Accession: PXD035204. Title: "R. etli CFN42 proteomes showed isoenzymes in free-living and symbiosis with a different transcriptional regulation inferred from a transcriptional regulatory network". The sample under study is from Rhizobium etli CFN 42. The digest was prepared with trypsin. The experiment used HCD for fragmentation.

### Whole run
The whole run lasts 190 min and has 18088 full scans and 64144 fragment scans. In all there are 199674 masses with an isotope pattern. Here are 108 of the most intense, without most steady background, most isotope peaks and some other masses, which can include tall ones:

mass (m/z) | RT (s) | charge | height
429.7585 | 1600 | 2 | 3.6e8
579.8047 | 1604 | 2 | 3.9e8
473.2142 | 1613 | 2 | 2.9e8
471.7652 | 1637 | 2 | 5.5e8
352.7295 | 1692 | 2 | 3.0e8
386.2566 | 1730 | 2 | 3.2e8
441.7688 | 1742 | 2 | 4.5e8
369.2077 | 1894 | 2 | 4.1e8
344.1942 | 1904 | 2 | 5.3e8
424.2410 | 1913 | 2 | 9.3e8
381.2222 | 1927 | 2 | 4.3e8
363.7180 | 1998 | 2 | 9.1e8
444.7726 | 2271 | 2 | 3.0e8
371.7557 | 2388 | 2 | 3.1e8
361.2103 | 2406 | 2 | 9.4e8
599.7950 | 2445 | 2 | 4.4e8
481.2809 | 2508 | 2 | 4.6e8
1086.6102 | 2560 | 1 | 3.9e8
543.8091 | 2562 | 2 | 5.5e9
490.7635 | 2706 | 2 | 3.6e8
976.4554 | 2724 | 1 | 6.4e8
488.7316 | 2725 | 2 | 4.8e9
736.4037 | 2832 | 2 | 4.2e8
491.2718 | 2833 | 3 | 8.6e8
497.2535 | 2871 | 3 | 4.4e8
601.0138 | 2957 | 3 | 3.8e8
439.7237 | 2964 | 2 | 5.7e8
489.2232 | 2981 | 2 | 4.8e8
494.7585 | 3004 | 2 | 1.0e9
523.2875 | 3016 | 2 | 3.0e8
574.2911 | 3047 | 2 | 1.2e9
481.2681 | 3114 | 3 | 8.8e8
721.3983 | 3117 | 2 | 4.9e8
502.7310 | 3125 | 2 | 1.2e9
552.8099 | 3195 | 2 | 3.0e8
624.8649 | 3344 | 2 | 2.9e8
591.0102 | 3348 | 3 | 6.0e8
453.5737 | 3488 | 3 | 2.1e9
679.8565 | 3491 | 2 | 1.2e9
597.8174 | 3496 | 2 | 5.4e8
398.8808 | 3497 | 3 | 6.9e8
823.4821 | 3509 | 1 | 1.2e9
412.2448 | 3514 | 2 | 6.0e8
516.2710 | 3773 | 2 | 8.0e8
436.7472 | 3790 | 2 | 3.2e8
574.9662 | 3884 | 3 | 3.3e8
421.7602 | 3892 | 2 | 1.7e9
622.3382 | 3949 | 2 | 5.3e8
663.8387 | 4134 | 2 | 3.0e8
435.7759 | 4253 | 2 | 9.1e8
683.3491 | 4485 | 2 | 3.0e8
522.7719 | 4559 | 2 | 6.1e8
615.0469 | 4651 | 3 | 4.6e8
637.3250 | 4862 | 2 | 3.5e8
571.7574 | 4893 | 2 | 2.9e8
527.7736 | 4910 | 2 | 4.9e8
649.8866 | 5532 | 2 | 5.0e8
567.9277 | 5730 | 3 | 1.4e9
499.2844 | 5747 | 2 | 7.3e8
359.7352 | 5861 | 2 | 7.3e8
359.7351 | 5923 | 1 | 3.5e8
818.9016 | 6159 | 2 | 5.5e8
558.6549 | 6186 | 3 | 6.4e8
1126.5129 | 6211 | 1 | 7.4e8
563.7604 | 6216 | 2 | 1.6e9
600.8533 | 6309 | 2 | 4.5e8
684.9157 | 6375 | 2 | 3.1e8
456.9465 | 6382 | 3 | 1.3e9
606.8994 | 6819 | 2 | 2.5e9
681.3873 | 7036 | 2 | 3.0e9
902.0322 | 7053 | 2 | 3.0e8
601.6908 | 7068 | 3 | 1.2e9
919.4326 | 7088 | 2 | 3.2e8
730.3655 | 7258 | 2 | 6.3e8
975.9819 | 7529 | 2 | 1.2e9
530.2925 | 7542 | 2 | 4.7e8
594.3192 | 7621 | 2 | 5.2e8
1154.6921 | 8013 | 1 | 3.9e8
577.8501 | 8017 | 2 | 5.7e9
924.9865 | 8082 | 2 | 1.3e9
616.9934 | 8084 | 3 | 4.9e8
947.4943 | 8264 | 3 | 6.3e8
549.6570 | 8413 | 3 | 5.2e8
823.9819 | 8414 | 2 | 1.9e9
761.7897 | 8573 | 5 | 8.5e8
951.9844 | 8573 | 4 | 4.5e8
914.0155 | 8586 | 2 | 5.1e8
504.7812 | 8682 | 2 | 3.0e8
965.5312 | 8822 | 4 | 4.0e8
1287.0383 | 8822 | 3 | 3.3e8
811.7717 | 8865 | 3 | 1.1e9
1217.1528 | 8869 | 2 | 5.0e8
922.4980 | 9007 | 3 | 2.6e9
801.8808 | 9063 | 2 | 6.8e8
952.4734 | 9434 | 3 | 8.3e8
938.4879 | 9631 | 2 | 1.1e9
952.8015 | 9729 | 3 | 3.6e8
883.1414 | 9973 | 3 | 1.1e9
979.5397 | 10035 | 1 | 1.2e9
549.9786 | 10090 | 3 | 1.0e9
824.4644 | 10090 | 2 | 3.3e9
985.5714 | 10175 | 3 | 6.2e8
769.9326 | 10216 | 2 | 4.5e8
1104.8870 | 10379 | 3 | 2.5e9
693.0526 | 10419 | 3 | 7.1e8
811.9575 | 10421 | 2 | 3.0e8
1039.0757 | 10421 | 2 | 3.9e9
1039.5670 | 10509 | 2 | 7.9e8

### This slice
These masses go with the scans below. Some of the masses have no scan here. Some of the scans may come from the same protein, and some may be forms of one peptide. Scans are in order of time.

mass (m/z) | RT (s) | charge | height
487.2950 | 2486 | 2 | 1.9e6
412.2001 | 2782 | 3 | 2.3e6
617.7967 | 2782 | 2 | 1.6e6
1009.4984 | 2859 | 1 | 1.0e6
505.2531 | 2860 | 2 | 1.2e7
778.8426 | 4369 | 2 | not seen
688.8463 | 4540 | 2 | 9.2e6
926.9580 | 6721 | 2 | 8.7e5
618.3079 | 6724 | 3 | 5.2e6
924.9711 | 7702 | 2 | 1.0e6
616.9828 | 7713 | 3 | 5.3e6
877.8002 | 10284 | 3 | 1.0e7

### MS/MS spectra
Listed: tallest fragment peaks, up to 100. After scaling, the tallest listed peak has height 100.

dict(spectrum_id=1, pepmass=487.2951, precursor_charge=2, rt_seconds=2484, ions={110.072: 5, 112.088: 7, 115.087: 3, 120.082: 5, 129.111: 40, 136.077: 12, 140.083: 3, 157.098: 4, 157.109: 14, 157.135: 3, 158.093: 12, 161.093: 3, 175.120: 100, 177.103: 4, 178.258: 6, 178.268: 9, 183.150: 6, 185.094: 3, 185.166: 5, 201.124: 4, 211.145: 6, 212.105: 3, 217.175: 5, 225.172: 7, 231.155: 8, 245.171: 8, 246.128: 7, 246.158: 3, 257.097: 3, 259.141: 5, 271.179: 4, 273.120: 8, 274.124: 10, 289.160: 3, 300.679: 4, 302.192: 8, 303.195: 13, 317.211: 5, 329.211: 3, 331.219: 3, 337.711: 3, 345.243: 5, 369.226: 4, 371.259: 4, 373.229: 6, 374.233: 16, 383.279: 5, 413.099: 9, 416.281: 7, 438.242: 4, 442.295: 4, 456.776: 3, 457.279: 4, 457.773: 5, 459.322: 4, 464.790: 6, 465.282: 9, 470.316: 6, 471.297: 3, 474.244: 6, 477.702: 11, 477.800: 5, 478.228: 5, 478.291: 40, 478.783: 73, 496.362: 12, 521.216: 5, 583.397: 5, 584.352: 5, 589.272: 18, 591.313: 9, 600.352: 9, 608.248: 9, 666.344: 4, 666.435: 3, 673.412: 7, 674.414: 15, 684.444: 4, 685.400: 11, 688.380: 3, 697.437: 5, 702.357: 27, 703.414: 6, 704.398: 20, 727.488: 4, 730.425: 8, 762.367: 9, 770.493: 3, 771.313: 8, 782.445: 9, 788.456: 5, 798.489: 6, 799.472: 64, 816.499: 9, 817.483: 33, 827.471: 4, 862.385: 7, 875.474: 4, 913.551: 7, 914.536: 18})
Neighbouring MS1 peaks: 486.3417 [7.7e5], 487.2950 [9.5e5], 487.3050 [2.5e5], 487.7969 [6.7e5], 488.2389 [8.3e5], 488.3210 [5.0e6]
Ions assigned: 175.120 (y1); 478.228 (y4); 591.313 (y5); 704.398 (y6); 817.483 (y7); 383.279 (b3); 496.362 (b4); 583.397 (b5); 684.444 (b6); 799.472 (b7); 157.109 (y1-H2O); 158.093 (y1-NH3); 273.120 (y2-NH3); 666.435 (b6-H2O); 782.445 (b7-NH3); 478.291 (precursor-H2O 2+); 478.783 (precursor-NH3 2+); 201.124 (IS internal); 112.088 (imm(R-NH3))
Possible identities: {"RIIISTDR": 0.99}

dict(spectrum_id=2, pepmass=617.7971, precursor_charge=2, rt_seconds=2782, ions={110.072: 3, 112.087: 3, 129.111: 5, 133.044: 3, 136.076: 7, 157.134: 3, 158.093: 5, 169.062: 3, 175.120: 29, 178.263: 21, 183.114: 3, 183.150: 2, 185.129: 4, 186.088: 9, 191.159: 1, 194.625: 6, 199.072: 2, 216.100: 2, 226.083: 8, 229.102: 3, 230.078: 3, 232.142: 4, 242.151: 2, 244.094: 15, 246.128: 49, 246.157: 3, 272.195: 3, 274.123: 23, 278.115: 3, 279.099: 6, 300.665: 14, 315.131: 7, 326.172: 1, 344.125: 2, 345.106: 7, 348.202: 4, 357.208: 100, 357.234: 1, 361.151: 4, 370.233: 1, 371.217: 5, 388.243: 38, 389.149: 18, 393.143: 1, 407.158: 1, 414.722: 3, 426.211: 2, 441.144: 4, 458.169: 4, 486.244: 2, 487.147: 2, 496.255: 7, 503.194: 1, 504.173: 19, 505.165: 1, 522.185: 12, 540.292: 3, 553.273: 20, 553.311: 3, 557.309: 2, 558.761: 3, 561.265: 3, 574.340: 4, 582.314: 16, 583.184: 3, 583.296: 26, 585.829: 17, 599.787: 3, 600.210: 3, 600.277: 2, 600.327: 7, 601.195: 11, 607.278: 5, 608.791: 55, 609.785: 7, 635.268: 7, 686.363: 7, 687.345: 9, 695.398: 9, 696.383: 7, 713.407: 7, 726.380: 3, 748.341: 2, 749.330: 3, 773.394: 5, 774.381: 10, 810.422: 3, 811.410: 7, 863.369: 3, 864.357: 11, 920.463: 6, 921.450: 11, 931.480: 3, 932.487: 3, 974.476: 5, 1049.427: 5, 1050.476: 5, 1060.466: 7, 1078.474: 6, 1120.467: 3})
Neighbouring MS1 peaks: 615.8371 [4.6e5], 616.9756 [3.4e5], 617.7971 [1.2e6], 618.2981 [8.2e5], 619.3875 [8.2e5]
Ions assigned: 175.120 (y1); 388.243 (y3); 600.327 (y5); 300.665 (y5 2+); 713.407 (y6); 357.208 (y6 2+); 414.722 (y7 2+); 496.255 (y8 2+); 553.273 (y9 2+); 244.094 (b2); 407.158 (b3); 522.185 (b4); 635.268 (b5); 1060.466 (b9); 158.093 (y1-NH3); 370.233 (y3-H2O); 371.217 (y3-NH3); 486.244 (y4-NH3); 582.314 (y5-H2O); 583.296 (y5-NH3); 695.398 (y6-H2O); 696.383 (y6-NH3); 348.202 (y6-H2O 2+); 810.422 (y7-H2O); 811.410 (y7-NH3); 974.476 (y8-NH3); 226.083 (b2-H2O); 389.149 (b3-H2O); 504.173 (b4-H2O); 216.100 (a2); 607.278 (a5); 608.791 (precursor-H2O 2+); 278.115 (NY internal); 279.099 (YD internal); 326.172 (DLP internal); 393.143 (NYD internal); 426.211 (PDGR internal); 112.087 (imm(R-NH3)); 136.076 (imm(Y))
Possible identities: {"ENYDLPDGRR": 0.99}

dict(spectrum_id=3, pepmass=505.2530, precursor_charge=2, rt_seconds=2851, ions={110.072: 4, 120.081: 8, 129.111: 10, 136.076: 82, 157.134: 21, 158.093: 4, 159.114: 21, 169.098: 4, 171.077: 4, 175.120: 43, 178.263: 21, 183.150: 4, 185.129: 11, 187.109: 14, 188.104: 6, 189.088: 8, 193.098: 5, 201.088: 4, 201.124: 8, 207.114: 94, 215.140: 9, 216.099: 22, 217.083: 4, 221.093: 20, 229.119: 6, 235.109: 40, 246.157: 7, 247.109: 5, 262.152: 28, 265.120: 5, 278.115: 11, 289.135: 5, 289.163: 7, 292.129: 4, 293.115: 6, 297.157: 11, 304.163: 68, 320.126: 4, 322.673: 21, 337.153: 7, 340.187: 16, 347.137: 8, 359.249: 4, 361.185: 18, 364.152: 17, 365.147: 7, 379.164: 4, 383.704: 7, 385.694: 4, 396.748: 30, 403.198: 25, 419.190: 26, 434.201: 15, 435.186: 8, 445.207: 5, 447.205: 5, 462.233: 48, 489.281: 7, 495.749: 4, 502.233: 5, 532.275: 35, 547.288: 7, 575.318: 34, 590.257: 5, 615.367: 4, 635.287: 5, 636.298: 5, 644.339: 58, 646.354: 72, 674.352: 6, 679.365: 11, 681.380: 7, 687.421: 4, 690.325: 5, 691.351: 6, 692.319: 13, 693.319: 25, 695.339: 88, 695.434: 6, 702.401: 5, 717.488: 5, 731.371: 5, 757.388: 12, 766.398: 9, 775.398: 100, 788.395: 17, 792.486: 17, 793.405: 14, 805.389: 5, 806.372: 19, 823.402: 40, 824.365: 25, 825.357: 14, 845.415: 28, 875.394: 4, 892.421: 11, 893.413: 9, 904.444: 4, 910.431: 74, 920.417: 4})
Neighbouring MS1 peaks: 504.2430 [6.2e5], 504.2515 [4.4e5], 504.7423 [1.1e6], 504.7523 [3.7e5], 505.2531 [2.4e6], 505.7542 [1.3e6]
Ions assigned: 175.120 (y1); 304.163 (y2); 361.185 (y3); 462.233 (y4); 575.318 (y5); 646.354 (y6); 775.398 (y7); 235.109 (b2); 364.152 (b3); 435.186 (b4); 158.093 (y1-NH3); 445.207 (y4-NH3); 757.388 (y7-H2O); 207.114 (a2); 136.076 (imm(Y))
Possible identities: {"AYEAITGER": 0.99}
Likely interfering peptide: VSQYLDER [z=2] - 187.109 (b2); 419.190 (y3); 532.275 (y4); 695.339 (y5); 823.402 (y6); 910.431 (y7)

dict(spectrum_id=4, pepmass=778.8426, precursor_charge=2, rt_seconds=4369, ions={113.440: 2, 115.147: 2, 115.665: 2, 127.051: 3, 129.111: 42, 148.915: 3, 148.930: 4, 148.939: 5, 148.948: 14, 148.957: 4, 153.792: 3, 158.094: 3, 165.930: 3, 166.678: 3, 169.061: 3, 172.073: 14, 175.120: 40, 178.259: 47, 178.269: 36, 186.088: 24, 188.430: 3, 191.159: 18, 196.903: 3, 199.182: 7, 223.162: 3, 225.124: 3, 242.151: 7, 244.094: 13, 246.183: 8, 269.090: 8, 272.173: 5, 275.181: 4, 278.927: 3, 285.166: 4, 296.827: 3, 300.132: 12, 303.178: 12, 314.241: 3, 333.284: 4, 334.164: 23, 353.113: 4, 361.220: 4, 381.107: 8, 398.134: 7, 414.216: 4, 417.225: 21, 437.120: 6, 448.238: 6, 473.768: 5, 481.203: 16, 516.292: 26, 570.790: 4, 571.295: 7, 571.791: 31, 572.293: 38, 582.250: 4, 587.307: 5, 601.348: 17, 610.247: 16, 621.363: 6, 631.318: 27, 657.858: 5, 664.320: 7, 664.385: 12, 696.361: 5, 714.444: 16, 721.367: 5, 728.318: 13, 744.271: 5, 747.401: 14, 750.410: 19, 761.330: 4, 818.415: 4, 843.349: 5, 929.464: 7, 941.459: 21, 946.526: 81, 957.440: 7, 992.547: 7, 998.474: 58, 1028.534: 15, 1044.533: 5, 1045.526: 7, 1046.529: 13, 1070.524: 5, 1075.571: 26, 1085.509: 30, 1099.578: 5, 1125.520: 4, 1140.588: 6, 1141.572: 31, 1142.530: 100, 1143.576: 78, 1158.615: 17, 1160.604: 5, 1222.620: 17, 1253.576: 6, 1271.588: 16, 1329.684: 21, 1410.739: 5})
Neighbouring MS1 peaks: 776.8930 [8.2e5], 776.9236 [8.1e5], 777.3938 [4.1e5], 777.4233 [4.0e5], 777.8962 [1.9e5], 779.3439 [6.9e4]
Ions assigned: 175.120 (y1); 303.178 (y2); 417.225 (y3); 516.292 (y4); 631.318 (y5); 941.459 (y7); 998.474 (y8); 1085.509 (y9); 1142.530 (y10); 172.073 (b2); 158.094 (y1-NH3); 269.090 (b3-NH3); 398.134 (b4-NH3)
Possible identities: {"GNNEGSGYFDVNQR": 0.99}

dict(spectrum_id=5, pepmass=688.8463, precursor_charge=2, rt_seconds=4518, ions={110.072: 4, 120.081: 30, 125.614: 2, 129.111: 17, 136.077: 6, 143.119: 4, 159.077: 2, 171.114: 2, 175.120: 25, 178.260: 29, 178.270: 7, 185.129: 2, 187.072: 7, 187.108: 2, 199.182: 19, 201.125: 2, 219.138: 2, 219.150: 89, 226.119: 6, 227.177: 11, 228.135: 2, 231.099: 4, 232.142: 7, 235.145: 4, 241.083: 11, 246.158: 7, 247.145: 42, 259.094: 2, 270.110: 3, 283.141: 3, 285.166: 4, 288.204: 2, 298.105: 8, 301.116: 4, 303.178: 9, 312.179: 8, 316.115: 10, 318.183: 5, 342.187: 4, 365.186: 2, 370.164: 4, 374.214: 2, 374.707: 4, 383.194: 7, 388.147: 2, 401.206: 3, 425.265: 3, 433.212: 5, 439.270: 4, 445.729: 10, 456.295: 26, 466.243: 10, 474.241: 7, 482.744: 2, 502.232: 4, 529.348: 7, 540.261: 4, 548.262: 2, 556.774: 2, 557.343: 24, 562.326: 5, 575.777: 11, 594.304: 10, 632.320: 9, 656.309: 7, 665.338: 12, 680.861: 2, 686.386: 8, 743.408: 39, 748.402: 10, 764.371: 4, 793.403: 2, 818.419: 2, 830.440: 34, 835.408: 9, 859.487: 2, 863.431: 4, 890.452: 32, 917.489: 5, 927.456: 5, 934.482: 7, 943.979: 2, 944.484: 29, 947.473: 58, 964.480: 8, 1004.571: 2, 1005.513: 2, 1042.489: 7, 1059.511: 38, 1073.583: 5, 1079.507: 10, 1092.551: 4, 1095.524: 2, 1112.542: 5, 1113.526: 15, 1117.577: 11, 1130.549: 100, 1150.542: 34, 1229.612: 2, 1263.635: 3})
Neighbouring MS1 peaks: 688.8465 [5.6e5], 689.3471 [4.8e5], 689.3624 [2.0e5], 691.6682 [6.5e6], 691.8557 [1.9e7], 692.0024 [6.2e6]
Ions assigned: 175.120 (y1); 246.158 (y2); 456.295 (y4); 557.343 (y5); 686.386 (y6); 743.408 (y7); 830.440 (y8); 944.484 (y9); 1059.511 (y10); 1130.549 (y11); 1229.612 (y12); 247.145 (b2); 318.183 (b3); 433.212 (b4); 439.270 (y4-NH3); 927.456 (y9-NH3); 1042.489 (y10-NH3); 1112.542 (y11-H2O); 556.774 (y11-H2O 2+); 1113.526 (b11-H2O); 219.150 (a2); 143.119 (VA-CO internal); 159.077 (AD-CO internal); 171.114 (VA internal); 185.129 (LA internal); 187.072 (AD internal); 231.099 (ET internal); 301.116 (ADN internal); 388.147 (ADNS internal); 120.081 (imm(F))
Possible identities: {"FVADNSGETPLAR": 0.99}

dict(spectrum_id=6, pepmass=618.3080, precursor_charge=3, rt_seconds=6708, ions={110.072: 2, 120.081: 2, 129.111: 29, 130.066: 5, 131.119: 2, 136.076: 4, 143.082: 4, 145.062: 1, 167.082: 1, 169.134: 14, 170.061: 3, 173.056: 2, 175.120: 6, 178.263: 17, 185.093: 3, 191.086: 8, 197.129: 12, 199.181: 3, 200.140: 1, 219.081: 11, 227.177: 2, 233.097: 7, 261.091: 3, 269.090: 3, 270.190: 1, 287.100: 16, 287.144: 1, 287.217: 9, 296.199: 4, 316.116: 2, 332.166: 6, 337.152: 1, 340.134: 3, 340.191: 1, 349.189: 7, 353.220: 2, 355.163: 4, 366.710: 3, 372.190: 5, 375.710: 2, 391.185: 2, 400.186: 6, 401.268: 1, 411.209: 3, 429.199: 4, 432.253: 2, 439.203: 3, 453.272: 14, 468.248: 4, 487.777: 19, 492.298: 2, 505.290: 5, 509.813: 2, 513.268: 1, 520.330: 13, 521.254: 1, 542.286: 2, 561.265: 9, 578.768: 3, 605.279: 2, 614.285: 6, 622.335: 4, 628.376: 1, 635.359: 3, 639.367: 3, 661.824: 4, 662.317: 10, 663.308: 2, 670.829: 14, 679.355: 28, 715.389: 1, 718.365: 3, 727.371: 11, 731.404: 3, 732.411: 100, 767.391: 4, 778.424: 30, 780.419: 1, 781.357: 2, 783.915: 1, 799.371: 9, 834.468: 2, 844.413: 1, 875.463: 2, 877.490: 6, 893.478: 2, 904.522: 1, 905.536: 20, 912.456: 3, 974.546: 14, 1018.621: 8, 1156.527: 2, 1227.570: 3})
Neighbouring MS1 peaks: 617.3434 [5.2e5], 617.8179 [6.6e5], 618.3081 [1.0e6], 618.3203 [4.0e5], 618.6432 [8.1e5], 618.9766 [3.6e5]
Ions assigned: 175.120 (y1); 561.265 (y5); 662.317 (y6); 799.371 (y7); 912.456 (y8); 521.254 (y9 2+); 1156.527 (y10); 578.768 (y10 2+); 1227.570 (y11); 614.285 (y11 2+); 670.829 (y12 2+); 727.371 (y13 2+); 783.915 (y14 2+); 173.056 (b2); 287.100 (b3); 400.186 (b4); 513.268 (b5); 781.357 (y7-H2O); 391.185 (y7-H2O 2+); 605.279 (y11-H2O 2+); 661.824 (y12-H2O 2+); 718.365 (y13-H2O 2+); 269.090 (b3-H2O); 145.062 (a2); 372.190 (a4); 316.116 (ADE internal); 429.199 (LADE internal); 110.072 (imm(H))
Possible identities: {"DGNIILADEIHTPDSSR": 0.99}

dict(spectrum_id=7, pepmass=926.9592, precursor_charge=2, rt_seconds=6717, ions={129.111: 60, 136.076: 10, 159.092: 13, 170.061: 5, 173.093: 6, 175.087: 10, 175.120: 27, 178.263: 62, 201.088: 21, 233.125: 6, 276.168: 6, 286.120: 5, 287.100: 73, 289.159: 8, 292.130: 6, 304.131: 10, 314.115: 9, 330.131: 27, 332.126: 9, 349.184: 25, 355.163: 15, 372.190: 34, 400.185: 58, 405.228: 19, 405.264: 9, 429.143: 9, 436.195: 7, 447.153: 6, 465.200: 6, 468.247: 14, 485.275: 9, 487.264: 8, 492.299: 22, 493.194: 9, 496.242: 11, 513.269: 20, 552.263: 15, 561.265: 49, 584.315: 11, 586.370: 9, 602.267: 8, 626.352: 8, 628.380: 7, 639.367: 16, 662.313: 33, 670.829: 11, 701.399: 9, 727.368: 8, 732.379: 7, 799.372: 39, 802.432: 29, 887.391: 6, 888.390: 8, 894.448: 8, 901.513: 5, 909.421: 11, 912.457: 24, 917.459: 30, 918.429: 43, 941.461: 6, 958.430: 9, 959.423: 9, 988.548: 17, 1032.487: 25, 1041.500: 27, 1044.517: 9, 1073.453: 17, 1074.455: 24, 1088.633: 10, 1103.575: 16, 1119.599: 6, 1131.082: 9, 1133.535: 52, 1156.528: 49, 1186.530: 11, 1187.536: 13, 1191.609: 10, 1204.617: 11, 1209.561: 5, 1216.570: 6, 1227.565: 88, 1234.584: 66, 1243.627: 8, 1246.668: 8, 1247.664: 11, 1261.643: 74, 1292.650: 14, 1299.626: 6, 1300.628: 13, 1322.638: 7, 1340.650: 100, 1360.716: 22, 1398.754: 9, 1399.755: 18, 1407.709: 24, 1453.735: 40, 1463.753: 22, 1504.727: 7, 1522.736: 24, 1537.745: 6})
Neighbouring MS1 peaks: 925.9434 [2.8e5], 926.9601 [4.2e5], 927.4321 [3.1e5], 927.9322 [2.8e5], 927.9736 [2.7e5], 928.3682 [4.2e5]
Same neutral mass as scan 6, in a different charge state and at about the same time. Shared peaks include that scan's y5, y6, y7, y8, y10, y11, y12 2+ and y13 2+.
Ions assigned: 175.120 (y1); 349.184 (y3); 561.265 (y5); 662.313 (y6); 799.372 (y7); 912.457 (y8); 1041.500 (y9); 1156.528 (y10); 1227.565 (y11); 1340.650 (y12); 670.829 (y12 2+); 1453.735 (y13); 727.368 (y13 2+); 287.100 (b3); 400.185 (b4); 513.269 (b5); 626.352 (b6); 941.461 (b9); 1191.609 (b11); 1292.650 (b12); 1504.727 (b14); 894.448 (y8-H2O); 1209.561 (y11-H2O); 1322.638 (y12-H2O); 496.242 (b5-NH3); 372.190 (a4); 485.275 (a5)
Possible identities: {"DGNIILADEIHTPDSSR": 0.99}

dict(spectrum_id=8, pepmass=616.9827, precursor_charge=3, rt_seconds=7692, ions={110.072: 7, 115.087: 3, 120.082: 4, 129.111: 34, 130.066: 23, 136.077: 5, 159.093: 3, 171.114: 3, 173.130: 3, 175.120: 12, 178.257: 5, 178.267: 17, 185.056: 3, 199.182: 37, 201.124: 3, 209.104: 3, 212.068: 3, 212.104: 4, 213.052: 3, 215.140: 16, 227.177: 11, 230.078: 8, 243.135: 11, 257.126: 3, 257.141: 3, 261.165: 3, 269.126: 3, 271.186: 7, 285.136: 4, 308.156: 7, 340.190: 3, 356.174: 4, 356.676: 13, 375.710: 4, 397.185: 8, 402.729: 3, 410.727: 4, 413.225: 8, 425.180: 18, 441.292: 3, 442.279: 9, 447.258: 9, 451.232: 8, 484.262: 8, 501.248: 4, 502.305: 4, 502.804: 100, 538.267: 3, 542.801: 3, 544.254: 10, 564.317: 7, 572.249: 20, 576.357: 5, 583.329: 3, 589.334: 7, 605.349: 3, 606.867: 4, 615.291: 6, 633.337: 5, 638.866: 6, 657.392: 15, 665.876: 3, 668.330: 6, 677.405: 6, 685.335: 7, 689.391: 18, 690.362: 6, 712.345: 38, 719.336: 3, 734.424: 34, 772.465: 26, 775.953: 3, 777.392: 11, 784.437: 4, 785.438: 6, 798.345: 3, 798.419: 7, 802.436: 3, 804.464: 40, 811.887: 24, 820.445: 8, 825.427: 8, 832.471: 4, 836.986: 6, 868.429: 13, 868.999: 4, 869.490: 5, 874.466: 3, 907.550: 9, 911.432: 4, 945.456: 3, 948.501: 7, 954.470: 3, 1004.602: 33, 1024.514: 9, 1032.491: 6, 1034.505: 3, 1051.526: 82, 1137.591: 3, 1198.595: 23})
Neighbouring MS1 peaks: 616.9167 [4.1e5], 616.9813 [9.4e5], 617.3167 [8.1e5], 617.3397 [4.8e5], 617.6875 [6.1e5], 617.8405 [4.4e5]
Ions assigned: 175.120 (y1); 501.248 (y3); 615.291 (y4); 712.345 (y5); 356.676 (y5 2+); 825.427 (y6); 954.470 (y7); 1051.526 (y8); 1198.595 (y9); 668.330 (y10 2+); 811.887 (y13 2+); 868.429 (y14 2+); 227.177 (b2); 798.419 (b7); 1024.514 (b9); 1137.591 (b10); 1034.505 (y8-NH3); 633.337 (b6-H2O); 199.182 (a2); 340.190 (PEL internal); 356.174 (AHF internal); 425.180 (SEAH internal); 110.072 (imm(H)); 120.082 (imm(F)); 136.077 (imm(Y))
Possible identities: {"ILSEAHFPELPNYYR": 0.99}

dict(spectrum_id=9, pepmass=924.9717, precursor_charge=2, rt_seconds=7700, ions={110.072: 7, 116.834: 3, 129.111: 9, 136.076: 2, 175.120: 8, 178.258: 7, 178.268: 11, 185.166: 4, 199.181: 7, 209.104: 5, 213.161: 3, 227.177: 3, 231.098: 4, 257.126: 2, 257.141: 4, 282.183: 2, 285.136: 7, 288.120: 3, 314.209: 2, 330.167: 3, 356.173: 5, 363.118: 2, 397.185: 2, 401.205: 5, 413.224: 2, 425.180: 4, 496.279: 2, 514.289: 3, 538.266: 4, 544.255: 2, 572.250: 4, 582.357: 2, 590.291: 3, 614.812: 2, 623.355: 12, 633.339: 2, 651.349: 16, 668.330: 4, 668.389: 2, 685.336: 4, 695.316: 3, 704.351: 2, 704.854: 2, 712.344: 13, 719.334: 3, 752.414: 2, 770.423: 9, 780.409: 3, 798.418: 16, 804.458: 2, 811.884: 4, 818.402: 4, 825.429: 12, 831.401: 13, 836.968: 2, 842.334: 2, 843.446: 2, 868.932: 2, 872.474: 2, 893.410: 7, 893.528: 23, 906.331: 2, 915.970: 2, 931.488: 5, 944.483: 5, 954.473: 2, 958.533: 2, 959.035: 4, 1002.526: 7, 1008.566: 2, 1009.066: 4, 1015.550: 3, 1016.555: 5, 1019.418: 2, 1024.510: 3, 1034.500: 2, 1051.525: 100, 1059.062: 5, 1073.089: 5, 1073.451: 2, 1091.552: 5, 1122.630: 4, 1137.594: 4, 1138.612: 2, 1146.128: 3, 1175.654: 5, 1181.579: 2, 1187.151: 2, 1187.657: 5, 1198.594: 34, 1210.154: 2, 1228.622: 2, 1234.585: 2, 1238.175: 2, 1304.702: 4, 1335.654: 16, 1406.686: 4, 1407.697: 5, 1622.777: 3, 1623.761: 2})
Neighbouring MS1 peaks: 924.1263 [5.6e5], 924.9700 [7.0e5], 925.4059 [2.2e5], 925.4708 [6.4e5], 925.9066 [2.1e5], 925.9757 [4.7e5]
Same neutral mass as scan 8, at another charge and at about the same time. Recurring here: scan 8's y1, y5, y6, y7, y8, y9, y10 2+ and y13 2+.
Ions assigned: 175.120 (y1); 712.344 (y5); 825.429 (y6); 954.473 (y7); 1051.525 (y8); 1198.594 (y9); 1335.654 (y10); 668.330 (y10 2+); 1406.686 (y11); 1622.777 (y13); 811.884 (y13 2+); 227.177 (b2); 314.209 (b3); 514.289 (b5); 651.349 (b6); 798.418 (b7); 1024.510 (b9); 1137.594 (b10); 695.316 (y5-NH3); 1034.500 (y8-NH3); 1181.579 (y9-NH3); 496.279 (b5-H2O); 633.339 (b6-H2O); 780.409 (b7-H2O); 199.181 (a2); 623.355 (a6); 770.423 (a7); 915.970 (precursor-H2O 2+); 209.104 (AH internal); 257.141 (HF-CO internal); 285.136 (HF internal); 288.120 (SEA internal); 330.167 (LSE internal); 356.173 (AHF internal); 401.205 (LSEA internal); 425.180 (SEAH internal); 110.072 (imm(H)); 136.076 (imm(Y)); 1407.697 (y11 M+1)
Possible identities: {"ILSEAHFPELPNYYR": 0.99}

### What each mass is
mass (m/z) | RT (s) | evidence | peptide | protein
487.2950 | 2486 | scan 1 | RIIISTDR | purC
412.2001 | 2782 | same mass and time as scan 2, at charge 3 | ENYDLPDGRR | purC
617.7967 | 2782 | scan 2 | ENYDLPDGRR | purC
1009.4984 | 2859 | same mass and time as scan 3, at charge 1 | AYEAITGER | purC
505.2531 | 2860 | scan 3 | AYEAITGER | purC
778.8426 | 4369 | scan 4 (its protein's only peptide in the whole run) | GNNEGSGYFDVNQR | Probable alcohol dehydrogenase protein, glucose-methanol-choline (GMC) family (Q2K0R9) (rests on one peptide)
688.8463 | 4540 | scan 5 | FVADNSGETPLAR | purC
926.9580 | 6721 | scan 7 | DGNIILADEIHTPDSSR | purC
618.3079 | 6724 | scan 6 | DGNIILADEIHTPDSSR | purC
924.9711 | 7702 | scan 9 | ILSEAHFPELPNYYR | purC
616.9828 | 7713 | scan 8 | ILSEAHFPELPNYYR | purC
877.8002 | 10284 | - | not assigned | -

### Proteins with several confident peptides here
- Scans 1, 2, 3, 5, 6, 7, 8 and 9: 6 peptides of Phosphoribosylaminoimidazole-succinocarboxamide synthase (purC, Q2K4S0). These scans cover residues 3-17, 22-38, 209-225 and 283-304 of its 314 residues.